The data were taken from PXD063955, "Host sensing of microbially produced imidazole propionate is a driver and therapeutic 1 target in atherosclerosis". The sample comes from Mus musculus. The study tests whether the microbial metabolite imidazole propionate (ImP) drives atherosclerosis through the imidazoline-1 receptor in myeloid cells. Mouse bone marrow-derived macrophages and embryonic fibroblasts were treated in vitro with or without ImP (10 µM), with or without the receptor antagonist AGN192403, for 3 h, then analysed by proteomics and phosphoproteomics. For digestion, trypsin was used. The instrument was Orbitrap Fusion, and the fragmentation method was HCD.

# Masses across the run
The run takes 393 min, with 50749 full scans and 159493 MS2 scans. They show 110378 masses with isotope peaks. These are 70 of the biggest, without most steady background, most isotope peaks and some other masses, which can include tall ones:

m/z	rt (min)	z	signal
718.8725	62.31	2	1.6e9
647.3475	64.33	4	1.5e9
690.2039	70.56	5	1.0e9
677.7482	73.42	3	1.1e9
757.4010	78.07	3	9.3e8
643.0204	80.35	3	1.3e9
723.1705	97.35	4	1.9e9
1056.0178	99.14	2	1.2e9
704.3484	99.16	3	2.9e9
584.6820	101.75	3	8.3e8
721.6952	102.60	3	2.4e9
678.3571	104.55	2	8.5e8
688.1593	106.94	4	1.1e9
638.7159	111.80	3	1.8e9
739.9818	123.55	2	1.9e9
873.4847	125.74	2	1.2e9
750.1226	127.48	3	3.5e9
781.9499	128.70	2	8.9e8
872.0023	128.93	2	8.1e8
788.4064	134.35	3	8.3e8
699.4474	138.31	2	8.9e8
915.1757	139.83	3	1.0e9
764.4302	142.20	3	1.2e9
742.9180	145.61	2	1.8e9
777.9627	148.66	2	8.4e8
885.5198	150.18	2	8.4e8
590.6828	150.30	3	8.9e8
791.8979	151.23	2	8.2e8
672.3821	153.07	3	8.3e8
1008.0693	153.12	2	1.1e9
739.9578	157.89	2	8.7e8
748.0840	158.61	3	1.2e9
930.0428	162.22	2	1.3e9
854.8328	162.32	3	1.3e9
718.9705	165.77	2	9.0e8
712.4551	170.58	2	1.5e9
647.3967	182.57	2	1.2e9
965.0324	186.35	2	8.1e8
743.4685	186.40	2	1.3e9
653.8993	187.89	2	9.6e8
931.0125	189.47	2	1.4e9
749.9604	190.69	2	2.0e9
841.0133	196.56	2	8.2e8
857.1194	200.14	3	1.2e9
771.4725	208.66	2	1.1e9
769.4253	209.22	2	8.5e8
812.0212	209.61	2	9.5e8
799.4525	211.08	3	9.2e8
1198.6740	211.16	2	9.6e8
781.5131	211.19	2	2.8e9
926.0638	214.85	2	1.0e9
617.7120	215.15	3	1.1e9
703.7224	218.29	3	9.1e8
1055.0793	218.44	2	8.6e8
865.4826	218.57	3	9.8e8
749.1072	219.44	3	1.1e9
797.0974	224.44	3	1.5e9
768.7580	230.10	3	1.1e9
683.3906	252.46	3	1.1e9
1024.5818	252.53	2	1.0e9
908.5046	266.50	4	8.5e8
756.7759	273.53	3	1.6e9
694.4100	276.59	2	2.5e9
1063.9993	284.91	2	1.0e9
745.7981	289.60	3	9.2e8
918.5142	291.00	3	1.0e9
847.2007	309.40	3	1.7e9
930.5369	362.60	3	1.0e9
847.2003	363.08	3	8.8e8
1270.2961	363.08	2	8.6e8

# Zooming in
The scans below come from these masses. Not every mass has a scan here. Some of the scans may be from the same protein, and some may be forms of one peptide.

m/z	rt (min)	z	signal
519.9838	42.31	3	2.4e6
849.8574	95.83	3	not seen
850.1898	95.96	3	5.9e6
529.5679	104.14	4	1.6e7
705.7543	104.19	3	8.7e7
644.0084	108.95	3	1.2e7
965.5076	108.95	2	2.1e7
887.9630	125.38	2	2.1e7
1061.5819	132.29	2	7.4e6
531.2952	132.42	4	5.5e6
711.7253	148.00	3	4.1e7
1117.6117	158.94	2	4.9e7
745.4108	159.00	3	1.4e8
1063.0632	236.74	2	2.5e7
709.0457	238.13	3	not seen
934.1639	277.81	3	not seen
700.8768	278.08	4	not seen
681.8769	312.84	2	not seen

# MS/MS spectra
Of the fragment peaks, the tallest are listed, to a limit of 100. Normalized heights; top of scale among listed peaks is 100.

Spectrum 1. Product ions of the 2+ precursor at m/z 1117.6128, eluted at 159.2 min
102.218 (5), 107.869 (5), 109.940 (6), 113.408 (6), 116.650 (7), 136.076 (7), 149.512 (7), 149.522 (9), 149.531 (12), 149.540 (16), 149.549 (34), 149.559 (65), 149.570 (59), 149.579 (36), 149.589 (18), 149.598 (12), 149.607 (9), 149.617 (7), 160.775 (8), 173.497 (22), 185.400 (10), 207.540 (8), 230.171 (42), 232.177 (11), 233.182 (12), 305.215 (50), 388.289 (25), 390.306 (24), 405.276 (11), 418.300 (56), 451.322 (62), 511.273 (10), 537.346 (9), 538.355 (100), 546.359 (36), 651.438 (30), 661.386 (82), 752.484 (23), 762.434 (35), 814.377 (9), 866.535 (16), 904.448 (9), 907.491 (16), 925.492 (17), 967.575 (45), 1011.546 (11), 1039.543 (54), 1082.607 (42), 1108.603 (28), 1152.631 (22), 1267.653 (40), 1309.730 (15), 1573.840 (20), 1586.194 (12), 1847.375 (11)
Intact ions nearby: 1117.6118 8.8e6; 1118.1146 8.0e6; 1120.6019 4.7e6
Shortlist:
1. (+304.21)-LQDTYNLDTNTISK(+304.21) - 99%
Protein: Prolyl 4-hydroxylase subunit alpha-1 (P4ha1, Q60715)
Fragment ions: 136.076 (Y immonium), 305.215 (intact tag), 390.306 (a1), 418.300 (b1), 451.322 (y1), 538.355 (y2), 546.359 (b2), 651.438 (y3), 661.386 (b3), 752.484 (y4), 762.434 (b4), 866.535 (y5), 907.491 (b5-H2O), 925.492 (b5), 967.575 (y6), 1011.546 (a6), 1039.543 (b6), 1082.607 (y7), 1108.603 (prec-H2O²⁺), 1152.631 (b7), 1267.653 (b8), 1309.730 (y9), 1573.840 (y11)

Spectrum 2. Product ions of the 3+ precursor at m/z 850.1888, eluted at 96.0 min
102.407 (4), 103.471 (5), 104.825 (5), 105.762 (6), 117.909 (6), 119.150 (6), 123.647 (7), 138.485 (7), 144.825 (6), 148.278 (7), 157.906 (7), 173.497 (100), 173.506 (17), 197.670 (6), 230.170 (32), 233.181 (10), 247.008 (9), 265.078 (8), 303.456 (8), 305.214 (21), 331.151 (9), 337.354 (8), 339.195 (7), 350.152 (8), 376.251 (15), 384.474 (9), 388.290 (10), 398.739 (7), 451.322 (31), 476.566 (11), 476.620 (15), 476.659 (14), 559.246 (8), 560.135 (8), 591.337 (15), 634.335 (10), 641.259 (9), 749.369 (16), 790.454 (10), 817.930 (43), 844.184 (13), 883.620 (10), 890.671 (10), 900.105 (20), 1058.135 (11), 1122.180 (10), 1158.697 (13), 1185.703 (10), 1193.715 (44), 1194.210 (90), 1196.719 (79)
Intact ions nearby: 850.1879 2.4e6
Shortlist:
1. (+304.21)-AEEDK(+304.21)LEQIK(+304.21)K(+304.21) as its M+1 isotope - 99%
Protein: Prolyl 4-hydroxylase subunit alpha-1 (P4ha1, Q60715)
Fragment ions: 305.214 (intact tag), 376.251 (b1), 451.322 (y1), 591.337 (b5²⁺), 634.335 (b3), 749.369 (b4), 844.184 (prec-NH3³⁺), 883.620 (y2), 900.105 (y7²⁺)

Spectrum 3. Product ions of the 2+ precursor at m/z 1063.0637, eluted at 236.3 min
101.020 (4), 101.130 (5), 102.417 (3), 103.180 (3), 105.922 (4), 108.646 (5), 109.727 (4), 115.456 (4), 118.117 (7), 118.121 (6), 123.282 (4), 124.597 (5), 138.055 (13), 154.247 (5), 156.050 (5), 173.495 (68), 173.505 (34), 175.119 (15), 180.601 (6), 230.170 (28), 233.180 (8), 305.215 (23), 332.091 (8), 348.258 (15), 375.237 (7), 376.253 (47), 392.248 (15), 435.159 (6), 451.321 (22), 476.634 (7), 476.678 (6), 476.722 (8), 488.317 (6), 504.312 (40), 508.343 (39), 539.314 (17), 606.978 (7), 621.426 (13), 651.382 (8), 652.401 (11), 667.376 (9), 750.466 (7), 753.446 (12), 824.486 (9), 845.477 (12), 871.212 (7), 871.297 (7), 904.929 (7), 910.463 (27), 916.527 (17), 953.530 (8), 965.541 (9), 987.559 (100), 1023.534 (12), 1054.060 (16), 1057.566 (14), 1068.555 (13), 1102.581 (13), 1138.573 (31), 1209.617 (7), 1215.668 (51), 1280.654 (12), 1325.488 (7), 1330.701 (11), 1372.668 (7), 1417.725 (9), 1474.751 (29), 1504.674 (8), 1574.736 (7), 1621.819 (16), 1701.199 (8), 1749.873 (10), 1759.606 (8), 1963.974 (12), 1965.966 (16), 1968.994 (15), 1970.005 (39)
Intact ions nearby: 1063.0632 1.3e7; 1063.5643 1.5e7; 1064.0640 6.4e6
Shortlist:
1. (+304.21)-SFLTAEDC(+57.02)FELGK(+304.21) - 99%
Protein: Prolyl 4-hydroxylase subunit alpha-1 (P4ha1, Q60715)
Fragment ions: 305.215 (intact tag), 392.248 (b1), 451.321 (y1), 508.343 (y2), 539.314 (b2), 621.426 (y3), 652.401 (b3), 750.466 (y4), 753.446 (b4), 824.486 (b5), 953.530 (b6), 1054.060 (prec-H2O²⁺), 1057.566 (y6), 1068.555 (b7), 1372.668 (y9)

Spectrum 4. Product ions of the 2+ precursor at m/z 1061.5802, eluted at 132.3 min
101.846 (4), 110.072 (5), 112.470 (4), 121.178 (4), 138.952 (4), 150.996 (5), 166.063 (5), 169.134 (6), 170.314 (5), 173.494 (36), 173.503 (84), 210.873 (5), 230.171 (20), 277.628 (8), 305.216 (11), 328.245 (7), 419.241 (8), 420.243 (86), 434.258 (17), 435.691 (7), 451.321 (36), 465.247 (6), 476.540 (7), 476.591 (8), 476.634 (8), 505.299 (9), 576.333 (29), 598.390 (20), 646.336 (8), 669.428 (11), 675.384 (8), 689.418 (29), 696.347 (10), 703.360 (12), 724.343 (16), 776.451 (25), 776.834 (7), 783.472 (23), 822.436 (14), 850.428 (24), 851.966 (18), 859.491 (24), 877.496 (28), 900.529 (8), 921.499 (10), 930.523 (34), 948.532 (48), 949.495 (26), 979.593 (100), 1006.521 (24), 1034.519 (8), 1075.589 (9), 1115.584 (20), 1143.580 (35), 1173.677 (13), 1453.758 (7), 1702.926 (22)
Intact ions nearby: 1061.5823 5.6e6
Shortlist:
1. (+304.21)-DPEGFVGHPVNAFK(+304.21) - 99%
Protein: Prolyl 4-hydroxylase subunit alpha-1 (P4ha1, Q60715)
Fragment ions: 110.072 (H immonium), 305.216 (intact tag), 420.243 (b1), 451.321 (y1), 598.390 (y2), 646.336 (b3), 669.428 (y3), 703.360 (b4), 783.472 (y4), 822.436 (a5), 850.428 (b5), 851.966 (y13²⁺), 921.499 (a6), 949.495 (b6), 979.593 (y6), 1006.521 (b7), 1115.584 (a8), 1143.580 (b8), 1173.677 (y8), 1702.926 (y13)

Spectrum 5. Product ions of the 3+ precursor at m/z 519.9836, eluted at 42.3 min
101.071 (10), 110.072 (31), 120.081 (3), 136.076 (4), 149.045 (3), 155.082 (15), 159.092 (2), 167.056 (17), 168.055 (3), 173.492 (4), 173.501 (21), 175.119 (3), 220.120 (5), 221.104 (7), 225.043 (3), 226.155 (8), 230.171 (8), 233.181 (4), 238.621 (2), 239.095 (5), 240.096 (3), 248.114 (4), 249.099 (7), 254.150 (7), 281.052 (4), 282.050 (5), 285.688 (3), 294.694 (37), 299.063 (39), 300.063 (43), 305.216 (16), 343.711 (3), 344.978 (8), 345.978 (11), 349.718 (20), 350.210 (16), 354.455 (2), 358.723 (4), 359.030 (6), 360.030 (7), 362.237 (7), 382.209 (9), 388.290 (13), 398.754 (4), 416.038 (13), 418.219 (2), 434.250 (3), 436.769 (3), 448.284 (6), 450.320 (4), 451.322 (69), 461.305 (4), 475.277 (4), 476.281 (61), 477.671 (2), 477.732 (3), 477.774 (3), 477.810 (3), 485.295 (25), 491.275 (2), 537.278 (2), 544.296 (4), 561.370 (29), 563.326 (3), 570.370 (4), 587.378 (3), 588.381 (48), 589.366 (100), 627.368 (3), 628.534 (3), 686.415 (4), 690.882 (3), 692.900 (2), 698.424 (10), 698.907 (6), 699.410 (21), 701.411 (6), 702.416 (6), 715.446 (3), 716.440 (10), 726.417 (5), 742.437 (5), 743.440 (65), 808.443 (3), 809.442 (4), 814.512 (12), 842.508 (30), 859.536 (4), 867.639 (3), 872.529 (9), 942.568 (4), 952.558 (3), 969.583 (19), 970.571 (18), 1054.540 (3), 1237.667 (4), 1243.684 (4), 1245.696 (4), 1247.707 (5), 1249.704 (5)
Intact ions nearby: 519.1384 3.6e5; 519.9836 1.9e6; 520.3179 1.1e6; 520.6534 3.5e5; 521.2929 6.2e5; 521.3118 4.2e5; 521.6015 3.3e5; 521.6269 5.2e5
Shortlist:
1. (+304.21)-GNLPGVQHK(+304.21) - 99%
Protein: Prolyl 4-hydroxylase subunit alpha-1 (P4ha1, Q60715)
Fragment ions: 101.071 (Q immonium), 110.072 (H immonium), 155.082 (internal-PG), 254.150 (internal-PGV), 294.694 (y2²⁺), 305.216 (intact tag), 350.210 (y3-NH3²⁺), 358.723 (y3²⁺), 362.237 (b1), 382.209 (internal-NLPG), 436.769 (y5²⁺), 448.284 (a2), 451.322 (y1), 476.281 (b2), 485.295 (y6²⁺), 561.370 (a3), 570.370 (y2-H2O), 588.381 (y2), 589.366 (b3), 686.415 (b4), 698.424 (y3-H2O), 699.410 (y3-NH3), 715.446 (a5), 716.440 (y3), 726.417 (b5-NH3), 743.440 (b5), 814.512 (a6), 842.508 (b6), 872.529 (y5), 942.568 (a7), 952.558 (b7-H2O), 969.583 (y6), 970.571 (b7)

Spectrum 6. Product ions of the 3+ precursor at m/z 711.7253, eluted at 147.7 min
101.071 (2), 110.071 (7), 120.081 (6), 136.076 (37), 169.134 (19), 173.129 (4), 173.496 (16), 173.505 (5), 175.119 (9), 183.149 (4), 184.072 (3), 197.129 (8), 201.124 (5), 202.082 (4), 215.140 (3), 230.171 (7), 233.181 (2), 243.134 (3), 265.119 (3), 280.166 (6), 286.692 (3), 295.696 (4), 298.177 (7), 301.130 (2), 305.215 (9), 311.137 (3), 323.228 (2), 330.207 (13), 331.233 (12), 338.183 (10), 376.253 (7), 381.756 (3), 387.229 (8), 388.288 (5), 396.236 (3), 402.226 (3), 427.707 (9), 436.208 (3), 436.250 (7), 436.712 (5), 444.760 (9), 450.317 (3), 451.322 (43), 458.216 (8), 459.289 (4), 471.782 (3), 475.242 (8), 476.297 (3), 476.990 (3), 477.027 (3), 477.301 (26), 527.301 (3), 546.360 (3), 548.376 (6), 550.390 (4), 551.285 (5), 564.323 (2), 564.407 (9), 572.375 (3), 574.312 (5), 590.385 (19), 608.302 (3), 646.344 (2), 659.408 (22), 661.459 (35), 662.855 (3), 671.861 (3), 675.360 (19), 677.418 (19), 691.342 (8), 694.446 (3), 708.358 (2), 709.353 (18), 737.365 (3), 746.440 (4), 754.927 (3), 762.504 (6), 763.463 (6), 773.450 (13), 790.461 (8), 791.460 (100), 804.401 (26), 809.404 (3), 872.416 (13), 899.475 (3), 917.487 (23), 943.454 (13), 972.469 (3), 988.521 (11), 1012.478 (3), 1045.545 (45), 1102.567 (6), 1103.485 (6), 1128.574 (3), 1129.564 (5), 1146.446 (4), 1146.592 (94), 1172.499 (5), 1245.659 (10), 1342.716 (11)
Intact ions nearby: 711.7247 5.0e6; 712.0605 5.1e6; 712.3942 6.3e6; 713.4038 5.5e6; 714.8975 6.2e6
Shortlist:
1. (+304.21)-ATISNPVTGALETVHYR - 99%
Protein: Prolyl 4-hydroxylase subunit alpha-1 (P4ha1, Q60715)
Fragment ions: 110.071 (H immonium), 136.076 (Y immonium), 169.134 (internal-PV-CO), 173.129 (internal-IS-CO), 175.119 (y1), 184.072 (internal-SN-H2O), 197.129 (internal-PV), 201.124 (internal-IS), 202.082 (internal-SN), 215.140 (internal-TI), 243.134 (internal-LE), 280.166 (internal-PVT-H2O), 298.177 (internal-PVT), 301.130 (internal-HY), 305.215 (intact tag), 338.183 (y2), 376.253 (b1), 458.216 (y3-NH3), 459.289 (b2-H2O), 475.242 (y3), 477.301 (b2), 572.375 (b3-H2O), 574.312 (y4), 590.385 (b3), 659.408 (b4-H2O), 662.855 (y12-H2O²⁺), 671.861 (y12²⁺), 675.360 (y5), 677.418 (b4), 763.463 (a5), 773.450 (b5-H2O), 791.460 (b5), 804.401 (y6), 899.475 (y7-H2O), 917.487 (y7), 988.521 (y8), 1045.545 (y9), 1128.574 (y10-H2O), 1129.564 (y10-NH3), 1146.592 (y10), 1245.659 (y11), 1342.716 (y12)

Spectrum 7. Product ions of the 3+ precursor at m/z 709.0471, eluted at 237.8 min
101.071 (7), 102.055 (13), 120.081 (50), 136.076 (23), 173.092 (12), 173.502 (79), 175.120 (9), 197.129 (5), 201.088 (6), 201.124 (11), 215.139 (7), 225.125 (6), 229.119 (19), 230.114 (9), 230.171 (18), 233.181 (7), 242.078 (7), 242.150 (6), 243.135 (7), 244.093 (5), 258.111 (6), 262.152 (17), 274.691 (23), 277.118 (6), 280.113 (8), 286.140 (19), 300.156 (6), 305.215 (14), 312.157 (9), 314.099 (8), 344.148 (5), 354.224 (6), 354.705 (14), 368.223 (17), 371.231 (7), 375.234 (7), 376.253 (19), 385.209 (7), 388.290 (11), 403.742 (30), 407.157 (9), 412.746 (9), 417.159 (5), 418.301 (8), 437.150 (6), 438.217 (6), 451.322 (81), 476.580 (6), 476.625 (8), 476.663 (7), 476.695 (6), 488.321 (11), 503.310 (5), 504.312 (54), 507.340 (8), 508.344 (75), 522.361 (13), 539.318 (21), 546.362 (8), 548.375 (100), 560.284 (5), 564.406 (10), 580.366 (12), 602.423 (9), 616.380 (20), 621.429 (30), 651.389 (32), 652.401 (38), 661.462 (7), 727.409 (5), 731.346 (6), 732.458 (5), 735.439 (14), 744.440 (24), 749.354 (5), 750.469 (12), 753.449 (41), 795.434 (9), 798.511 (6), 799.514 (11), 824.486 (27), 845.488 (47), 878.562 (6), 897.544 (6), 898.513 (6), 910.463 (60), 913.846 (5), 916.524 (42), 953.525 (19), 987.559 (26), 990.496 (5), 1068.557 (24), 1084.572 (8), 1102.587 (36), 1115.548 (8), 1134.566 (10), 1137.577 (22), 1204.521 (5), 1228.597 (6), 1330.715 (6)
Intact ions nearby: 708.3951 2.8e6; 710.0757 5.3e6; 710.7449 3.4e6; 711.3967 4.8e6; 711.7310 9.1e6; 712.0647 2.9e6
Same neutral mass as scan 3, in a different charge state. Recurring here: that scan's b4, b5, b6, b7, y1, y2, y3 and y4.
Shortlist:
1. (+304.21)-SFLTAEDC(+57.02)FELGK(+304.21) - 90%
Protein: Prolyl 4-hydroxylase subunit alpha-1 (P4ha1, Q60715)
Fragment ions: 102.055 (E immonium), 120.081 (F immonium), 300.156 (internal-ELG), 305.215 (intact tag), 437.150 (internal-C(+57.02)FE), 451.322 (y1), 508.344 (y2), 539.318 (b2), 621.429 (y3), 652.401 (b3), 732.458 (y4-H2O), 735.439 (b4-H2O), 750.469 (y4), 753.449 (b4), 824.486 (b5), 897.544 (y5), 953.525 (b6), 1068.557 (b7), 1228.597 (b8)

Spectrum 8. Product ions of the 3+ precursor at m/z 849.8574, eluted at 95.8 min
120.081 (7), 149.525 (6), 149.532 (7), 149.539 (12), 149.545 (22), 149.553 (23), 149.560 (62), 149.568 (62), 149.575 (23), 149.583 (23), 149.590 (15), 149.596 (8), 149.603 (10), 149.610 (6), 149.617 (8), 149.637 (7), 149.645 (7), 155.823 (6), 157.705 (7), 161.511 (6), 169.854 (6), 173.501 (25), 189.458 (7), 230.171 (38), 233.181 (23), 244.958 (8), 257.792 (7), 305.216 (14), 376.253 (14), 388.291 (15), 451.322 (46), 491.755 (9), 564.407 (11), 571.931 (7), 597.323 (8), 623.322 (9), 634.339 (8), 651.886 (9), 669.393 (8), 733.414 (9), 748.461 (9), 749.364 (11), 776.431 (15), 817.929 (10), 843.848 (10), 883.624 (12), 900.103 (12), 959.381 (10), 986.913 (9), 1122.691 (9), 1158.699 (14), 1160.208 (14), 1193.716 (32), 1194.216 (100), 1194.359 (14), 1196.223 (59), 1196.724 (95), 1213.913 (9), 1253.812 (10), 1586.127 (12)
Shortlist:
1. (+304.21)-AEEDK(+304.21)LEQIK(+304.21)K(+304.21) - 90%
Protein: Prolyl 4-hydroxylase subunit alpha-1 (P4ha1, Q60715)
Fragment ions: 305.216 (intact tag), 376.253 (b1), 451.322 (y1), 634.339 (b3), 749.364 (b4), 776.431 (b8²⁺), 843.848 (prec-H2O³⁺), 883.624 (y2), 900.103 (y7²⁺), 1253.812 (y5)

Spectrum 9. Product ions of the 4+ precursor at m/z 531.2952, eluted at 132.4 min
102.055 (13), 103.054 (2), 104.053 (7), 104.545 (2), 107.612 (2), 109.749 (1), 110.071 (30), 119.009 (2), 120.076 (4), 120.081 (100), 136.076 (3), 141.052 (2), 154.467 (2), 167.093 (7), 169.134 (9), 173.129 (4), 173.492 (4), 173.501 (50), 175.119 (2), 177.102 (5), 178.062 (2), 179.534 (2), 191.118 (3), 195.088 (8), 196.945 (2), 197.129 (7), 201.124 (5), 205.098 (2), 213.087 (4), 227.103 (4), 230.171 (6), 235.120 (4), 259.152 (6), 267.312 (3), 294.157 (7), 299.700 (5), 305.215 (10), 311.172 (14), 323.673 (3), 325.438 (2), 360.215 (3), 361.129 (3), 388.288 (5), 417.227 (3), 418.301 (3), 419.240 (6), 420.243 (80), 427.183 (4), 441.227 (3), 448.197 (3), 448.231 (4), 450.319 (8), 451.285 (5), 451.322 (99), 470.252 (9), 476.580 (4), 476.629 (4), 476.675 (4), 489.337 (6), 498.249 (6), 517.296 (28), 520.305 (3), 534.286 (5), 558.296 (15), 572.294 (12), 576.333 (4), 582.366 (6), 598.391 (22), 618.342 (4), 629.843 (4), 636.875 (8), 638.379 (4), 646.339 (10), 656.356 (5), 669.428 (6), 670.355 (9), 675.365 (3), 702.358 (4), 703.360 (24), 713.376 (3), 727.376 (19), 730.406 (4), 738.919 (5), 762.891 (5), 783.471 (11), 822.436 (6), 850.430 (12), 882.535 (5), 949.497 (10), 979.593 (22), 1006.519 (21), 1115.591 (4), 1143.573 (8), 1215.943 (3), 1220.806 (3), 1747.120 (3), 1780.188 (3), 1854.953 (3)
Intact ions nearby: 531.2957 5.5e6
Same neutral mass as scan 4, at another charge and at about the same time. The peaks in common include that scan's b6, b7, b8, y1, y2, y3, y4 and y6.
Shortlist:
1. (+304.21)-DPEGFVGHPVNAFK(+304.21) - 99%
Protein: Prolyl 4-hydroxylase subunit alpha-1 (P4ha1, Q60715)
Fragment ions: 102.055 (E immonium), 110.071 (H immonium), 120.081 (F immonium), 167.093 (internal-GH-CO), 169.134 (internal-PV-CO), 177.102 (internal-GF-CO), 195.088 (internal-GH), 197.129 (internal-PV), 205.098 (internal-GF), 227.103 (internal-PE), 235.120 (internal-HP), 294.157 (internal-VGH), 299.700 (y2²⁺), 305.215 (intact tag), 311.172 (internal-PVN), 420.243 (b1), 441.227 (internal-FVGH), 448.231 (internal-HPVN), 451.322 (y1), 517.296 (b2), 572.294 (b8²⁺), 598.391 (y2), 618.342 (a3), 636.875 (y9²⁺), 646.339 (b3), 669.428 (y3), 670.355 (b10²⁺), 675.365 (a4), 703.360 (b4), 727.376 (b11²⁺), 730.406 (y11-NH3²⁺), 738.919 (y11²⁺), 762.891 (b12²⁺), 783.471 (y4), 822.436 (a5), 850.430 (b5), 882.535 (y5), 949.497 (b6), 979.593 (y6), 1006.519 (b7), 1115.591 (a8), 1143.573 (b8)

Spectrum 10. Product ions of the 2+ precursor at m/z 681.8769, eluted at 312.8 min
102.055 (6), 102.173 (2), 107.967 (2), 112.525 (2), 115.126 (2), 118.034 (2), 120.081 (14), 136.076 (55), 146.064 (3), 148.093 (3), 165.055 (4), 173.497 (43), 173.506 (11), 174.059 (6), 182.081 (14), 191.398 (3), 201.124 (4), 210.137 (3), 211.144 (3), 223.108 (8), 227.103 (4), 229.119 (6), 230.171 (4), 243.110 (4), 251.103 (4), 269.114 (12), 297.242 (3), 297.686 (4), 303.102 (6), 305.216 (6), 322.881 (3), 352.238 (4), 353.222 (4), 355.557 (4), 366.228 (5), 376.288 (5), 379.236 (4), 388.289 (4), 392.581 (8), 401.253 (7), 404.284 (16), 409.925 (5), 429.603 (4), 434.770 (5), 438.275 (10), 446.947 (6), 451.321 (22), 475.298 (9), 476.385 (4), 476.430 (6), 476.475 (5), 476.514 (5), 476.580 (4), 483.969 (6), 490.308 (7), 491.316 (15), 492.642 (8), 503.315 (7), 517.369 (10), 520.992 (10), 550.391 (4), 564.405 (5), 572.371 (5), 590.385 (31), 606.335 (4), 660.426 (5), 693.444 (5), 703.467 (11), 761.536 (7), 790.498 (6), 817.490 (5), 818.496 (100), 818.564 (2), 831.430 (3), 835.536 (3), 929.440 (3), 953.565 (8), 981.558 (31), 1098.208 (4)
Shortlist:
1. (+304.21)-VSVLDYLSY - 99%
Protein: Prolyl 4-hydroxylase subunit alpha-1 (P4ha1, Q60715)
Fragment ions: 136.076 (Y immonium), 182.081 (y1), 201.124 (internal-LS), 229.119 (internal-LD), 251.103 (y2-H2O), 269.114 (y2), 305.216 (intact tag), 376.288 (a1), 404.284 (b1), 491.316 (b2), 572.371 (b3-H2O), 590.385 (b3), 703.467 (b4), 790.498 (a5), 818.496 (b5), 953.565 (a6), 981.558 (b6)

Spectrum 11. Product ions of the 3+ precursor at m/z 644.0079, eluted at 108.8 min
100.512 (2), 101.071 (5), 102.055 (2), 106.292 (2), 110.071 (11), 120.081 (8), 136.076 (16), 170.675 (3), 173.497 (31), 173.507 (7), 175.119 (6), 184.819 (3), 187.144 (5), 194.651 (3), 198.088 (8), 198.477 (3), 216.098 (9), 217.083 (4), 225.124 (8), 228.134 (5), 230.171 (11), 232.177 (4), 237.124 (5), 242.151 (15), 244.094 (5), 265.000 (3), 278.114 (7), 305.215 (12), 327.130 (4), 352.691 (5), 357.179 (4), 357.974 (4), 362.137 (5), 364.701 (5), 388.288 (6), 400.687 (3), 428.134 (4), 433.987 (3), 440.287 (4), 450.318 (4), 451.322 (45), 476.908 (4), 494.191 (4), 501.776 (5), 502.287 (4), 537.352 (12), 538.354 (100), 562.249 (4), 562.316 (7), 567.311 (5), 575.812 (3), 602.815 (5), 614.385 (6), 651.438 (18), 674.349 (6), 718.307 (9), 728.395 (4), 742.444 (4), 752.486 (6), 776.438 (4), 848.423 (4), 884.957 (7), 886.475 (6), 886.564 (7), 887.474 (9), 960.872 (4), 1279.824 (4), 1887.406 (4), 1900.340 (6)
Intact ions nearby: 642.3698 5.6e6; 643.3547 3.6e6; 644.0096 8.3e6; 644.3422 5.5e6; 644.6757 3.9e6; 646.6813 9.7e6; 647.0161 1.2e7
Compared with scan 1, the neutral mass is about 304.21 Da lighter. The peaks in common include that scan's y1, y2, y3 and y4. Shifted by that mass: that scan's b2 to 242.151, b3 to 357.179, b7 to 848.423.
Shortlist:
1. LQDTYNLDTNTISK(+304.21) - 99%
Protein: Prolyl 4-hydroxylase subunit alpha-1 (P4ha1, Q60715)
Fragment ions: 101.071 (Q immonium), 136.076 (Y immonium), 198.088 (internal-TN-H2O), 216.098 (internal-TN), 217.083 (internal-DT), 225.124 (b2-NH3), 228.134 (internal-NL), 242.151 (b2), 244.094 (internal-QD), 278.114 (internal-YN), 305.215 (intact tag), 357.179 (b3), 451.322 (y1), 494.191 (internal-DTYN), 538.354 (y2), 651.438 (y3), 718.307 (b6-NH3), 728.395 (y10-NH3²⁺), 752.486 (y4), 848.423 (b7)

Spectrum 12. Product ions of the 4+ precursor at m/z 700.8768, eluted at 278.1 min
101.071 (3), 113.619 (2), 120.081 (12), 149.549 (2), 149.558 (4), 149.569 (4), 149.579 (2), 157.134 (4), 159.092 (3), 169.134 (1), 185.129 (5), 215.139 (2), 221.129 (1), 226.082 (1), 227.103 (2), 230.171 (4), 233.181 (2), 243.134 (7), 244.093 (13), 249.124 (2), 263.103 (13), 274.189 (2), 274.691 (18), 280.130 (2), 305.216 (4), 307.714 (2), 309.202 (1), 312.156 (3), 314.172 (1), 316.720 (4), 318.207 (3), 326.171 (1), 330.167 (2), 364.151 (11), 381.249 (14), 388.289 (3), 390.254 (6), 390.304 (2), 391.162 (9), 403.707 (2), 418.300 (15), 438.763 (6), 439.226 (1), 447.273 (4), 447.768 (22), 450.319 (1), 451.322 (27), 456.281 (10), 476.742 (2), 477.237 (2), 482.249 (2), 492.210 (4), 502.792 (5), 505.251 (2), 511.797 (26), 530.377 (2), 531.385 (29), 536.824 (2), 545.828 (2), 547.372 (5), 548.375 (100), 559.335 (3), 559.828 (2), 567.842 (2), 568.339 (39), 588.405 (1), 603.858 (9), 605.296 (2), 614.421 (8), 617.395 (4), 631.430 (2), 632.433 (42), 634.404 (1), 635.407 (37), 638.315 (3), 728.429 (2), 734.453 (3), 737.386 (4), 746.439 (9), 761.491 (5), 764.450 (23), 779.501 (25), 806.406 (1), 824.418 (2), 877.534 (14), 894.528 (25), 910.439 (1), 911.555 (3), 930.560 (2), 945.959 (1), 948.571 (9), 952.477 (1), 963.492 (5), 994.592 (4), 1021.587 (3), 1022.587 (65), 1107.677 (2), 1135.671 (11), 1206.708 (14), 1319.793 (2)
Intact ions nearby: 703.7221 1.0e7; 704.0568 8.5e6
Shortlist:
1. (+304.21)-MSDVSAGGATVFPEVGASVWPK(+304.21) - 90%
Protein: Prolyl 4-hydroxylase subunit alpha-1 (P4ha1, Q60715)
Fragment ions: 120.081 (F immonium), 159.092 (W immonium), 274.691 (y2²⁺), 305.216 (intact tag), 326.171 (internal-PEV), 451.322 (y1), 548.375 (y2), 638.315 (b3), 734.453 (y3), 737.386 (b4), 806.406 (b5-H2O), 824.418 (b5), 952.477 (b7)

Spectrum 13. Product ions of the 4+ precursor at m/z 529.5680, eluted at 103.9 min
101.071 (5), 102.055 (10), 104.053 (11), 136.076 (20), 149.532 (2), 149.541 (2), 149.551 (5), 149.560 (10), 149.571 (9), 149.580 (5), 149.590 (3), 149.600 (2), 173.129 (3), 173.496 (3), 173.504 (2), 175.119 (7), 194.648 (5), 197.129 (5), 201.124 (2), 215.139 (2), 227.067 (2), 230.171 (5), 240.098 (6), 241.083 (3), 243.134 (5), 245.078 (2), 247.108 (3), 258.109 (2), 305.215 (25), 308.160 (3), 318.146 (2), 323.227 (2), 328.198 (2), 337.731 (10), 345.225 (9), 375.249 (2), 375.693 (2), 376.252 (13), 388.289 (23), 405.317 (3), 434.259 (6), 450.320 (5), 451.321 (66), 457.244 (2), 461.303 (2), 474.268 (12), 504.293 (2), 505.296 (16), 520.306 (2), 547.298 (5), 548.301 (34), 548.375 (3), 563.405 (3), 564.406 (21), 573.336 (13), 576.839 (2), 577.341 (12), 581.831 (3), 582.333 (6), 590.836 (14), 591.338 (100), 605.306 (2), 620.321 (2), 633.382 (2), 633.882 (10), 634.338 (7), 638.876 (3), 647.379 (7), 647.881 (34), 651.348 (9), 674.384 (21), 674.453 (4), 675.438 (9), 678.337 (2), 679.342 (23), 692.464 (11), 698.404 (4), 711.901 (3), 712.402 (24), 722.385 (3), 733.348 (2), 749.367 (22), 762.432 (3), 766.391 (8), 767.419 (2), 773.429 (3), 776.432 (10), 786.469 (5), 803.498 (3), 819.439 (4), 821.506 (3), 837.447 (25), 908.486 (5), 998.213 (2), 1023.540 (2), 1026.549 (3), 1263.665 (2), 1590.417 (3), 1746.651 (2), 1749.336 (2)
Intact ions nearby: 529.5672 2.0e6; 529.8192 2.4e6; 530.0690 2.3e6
Compared with scan 8, the neutral mass is about 432.31 Da lighter. Shared peaks include that scan's b1, b3, b4, b8²⁺ and y1. Moved by the same mass: scan 8's y5 to 821.506 (y4 here).
Shortlist:
1. (+304.21)-AEEDK(+304.21)LEQIK(+304.21) - 99%
Protein: Prolyl 4-hydroxylase subunit alpha-1 (P4ha1, Q60715)
Fragment ions: 101.071 (Q immonium), 102.055 (E immonium), 215.139 (internal-LE-CO), 227.067 (internal-ED-H2O), 240.098 (internal-EQ-H2O), 243.134 (internal-LE), 245.078 (internal-ED), 258.109 (internal-EQ), 305.215 (intact tag), 376.252 (b1), 451.321 (y1), 505.296 (b2), 564.406 (y2), 582.333 (b5-H2O²⁺), 591.338 (b5²⁺), 634.338 (b3), 638.876 (b6-H2O²⁺), 647.881 (b6²⁺), 674.453 (y3-H2O), 675.438 (y3-NH3), 692.464 (y3), 712.402 (b7²⁺), 749.367 (b4), 767.419 (b8-H2O²⁺), 776.432 (b8²⁺), 803.498 (y4-H2O), 821.506 (y4)

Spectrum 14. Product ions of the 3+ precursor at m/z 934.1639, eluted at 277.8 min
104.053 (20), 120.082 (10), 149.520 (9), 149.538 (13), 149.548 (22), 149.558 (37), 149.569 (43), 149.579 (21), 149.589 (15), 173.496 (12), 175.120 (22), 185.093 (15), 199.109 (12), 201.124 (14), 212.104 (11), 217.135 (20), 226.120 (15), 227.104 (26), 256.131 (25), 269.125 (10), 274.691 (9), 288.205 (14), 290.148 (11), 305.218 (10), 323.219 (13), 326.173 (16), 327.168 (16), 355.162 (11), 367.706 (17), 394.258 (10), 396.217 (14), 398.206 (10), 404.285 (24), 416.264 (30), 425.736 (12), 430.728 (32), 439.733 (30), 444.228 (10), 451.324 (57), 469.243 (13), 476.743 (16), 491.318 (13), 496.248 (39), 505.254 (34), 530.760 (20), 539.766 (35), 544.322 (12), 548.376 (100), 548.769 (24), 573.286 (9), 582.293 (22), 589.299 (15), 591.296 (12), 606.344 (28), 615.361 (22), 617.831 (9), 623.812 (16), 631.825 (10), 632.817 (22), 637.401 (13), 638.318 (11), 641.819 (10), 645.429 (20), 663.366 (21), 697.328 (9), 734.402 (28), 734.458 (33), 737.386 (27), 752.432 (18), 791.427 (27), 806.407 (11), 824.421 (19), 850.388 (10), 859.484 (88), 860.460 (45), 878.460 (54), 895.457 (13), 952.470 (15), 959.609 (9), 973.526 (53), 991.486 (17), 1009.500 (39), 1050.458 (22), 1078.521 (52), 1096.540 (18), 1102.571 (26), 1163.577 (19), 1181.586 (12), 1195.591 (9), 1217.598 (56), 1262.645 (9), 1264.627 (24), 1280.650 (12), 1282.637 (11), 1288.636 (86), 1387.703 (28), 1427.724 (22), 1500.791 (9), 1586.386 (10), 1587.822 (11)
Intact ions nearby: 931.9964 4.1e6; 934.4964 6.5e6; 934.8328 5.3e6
The same neutral mass as scan 12, in a different charge state and at about the same time. Recurring here: that scan's b3, b4, b5, b7, y1, y2, y2²⁺ and y3.
Shortlist:
1. (+304.21)-MSDVSAGGATVFPEVGASVWPK(+304.21) - 99%
Protein: Prolyl 4-hydroxylase subunit alpha-1 (P4ha1, Q60715)
Fragment ions: 104.053 (M immonium), 120.082 (F immonium), 274.691 (y2²⁺), 305.218 (intact tag), 326.173 (internal-PEV), 444.228 (internal-ASVW), 451.324 (y1), 548.376 (y2), 638.318 (b3), 734.458 (y3), 737.386 (b4), 806.407 (b5-H2O), 824.421 (b5), 895.457 (b6), 952.470 (b7), 991.486 (b8-H2O), 1009.500 (b8), 1163.577 (b10-H2O), 1181.586 (b10), 1262.645 (b11-H2O), 1280.650 (b11), 1427.724 (b12)

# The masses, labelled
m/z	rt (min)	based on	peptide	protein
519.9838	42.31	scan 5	(+304.21)-GNLPGVQHK(+304.21)	P4ha1
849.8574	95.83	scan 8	(+304.21)-AEEDK(+304.21)LEQIK(+304.21)K(+304.21)	P4ha1
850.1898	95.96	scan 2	(+304.21)-AEEDK(+304.21)LEQIK(+304.21)K(+304.21) as its M+1 isotope	P4ha1
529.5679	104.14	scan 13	(+304.21)-AEEDK(+304.21)LEQIK(+304.21)	P4ha1
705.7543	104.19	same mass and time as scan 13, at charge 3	(+304.21)-AEEDK(+304.21)LEQIK(+304.21)	P4ha1
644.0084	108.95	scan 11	LQDTYNLDTNTISK(+304.21)	P4ha1
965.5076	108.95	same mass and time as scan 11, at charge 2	LQDTYNLDTNTISK(+304.21)	P4ha1
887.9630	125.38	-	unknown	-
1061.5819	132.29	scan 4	(+304.21)-DPEGFVGHPVNAFK(+304.21)	P4ha1
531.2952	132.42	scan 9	(+304.21)-DPEGFVGHPVNAFK(+304.21)	P4ha1
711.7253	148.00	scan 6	(+304.21)-ATISNPVTGALETVHYR	P4ha1
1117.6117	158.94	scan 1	(+304.21)-LQDTYNLDTNTISK(+304.21)	P4ha1
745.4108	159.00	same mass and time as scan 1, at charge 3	(+304.21)-LQDTYNLDTNTISK(+304.21)	P4ha1
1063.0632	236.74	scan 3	(+304.21)-SFLTAEDC(+57.02)FELGK(+304.21)	P4ha1
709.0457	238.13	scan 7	(+304.21)-SFLTAEDC(+57.02)FELGK(+304.21)	P4ha1
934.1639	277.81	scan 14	(+304.21)-MSDVSAGGATVFPEVGASVWPK(+304.21)	P4ha1
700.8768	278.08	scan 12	(+304.21)-MSDVSAGGATVFPEVGASVWPK(+304.21)	P4ha1
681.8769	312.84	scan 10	(+304.21)-VSVLDYLSY	P4ha1

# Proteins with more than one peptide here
- Scans 1, 2, 3, 4, 5, 6, 7, 8, 9, 10, 11, 12, 13 and 14: 9 peptides of Prolyl 4-hydroxylase subunit alpha-1 (P4ha1, Q60715). These scans cover residues 48-58, 73-86, 137-172, 205-213, 363-379 and 457-478 of its 534 residues.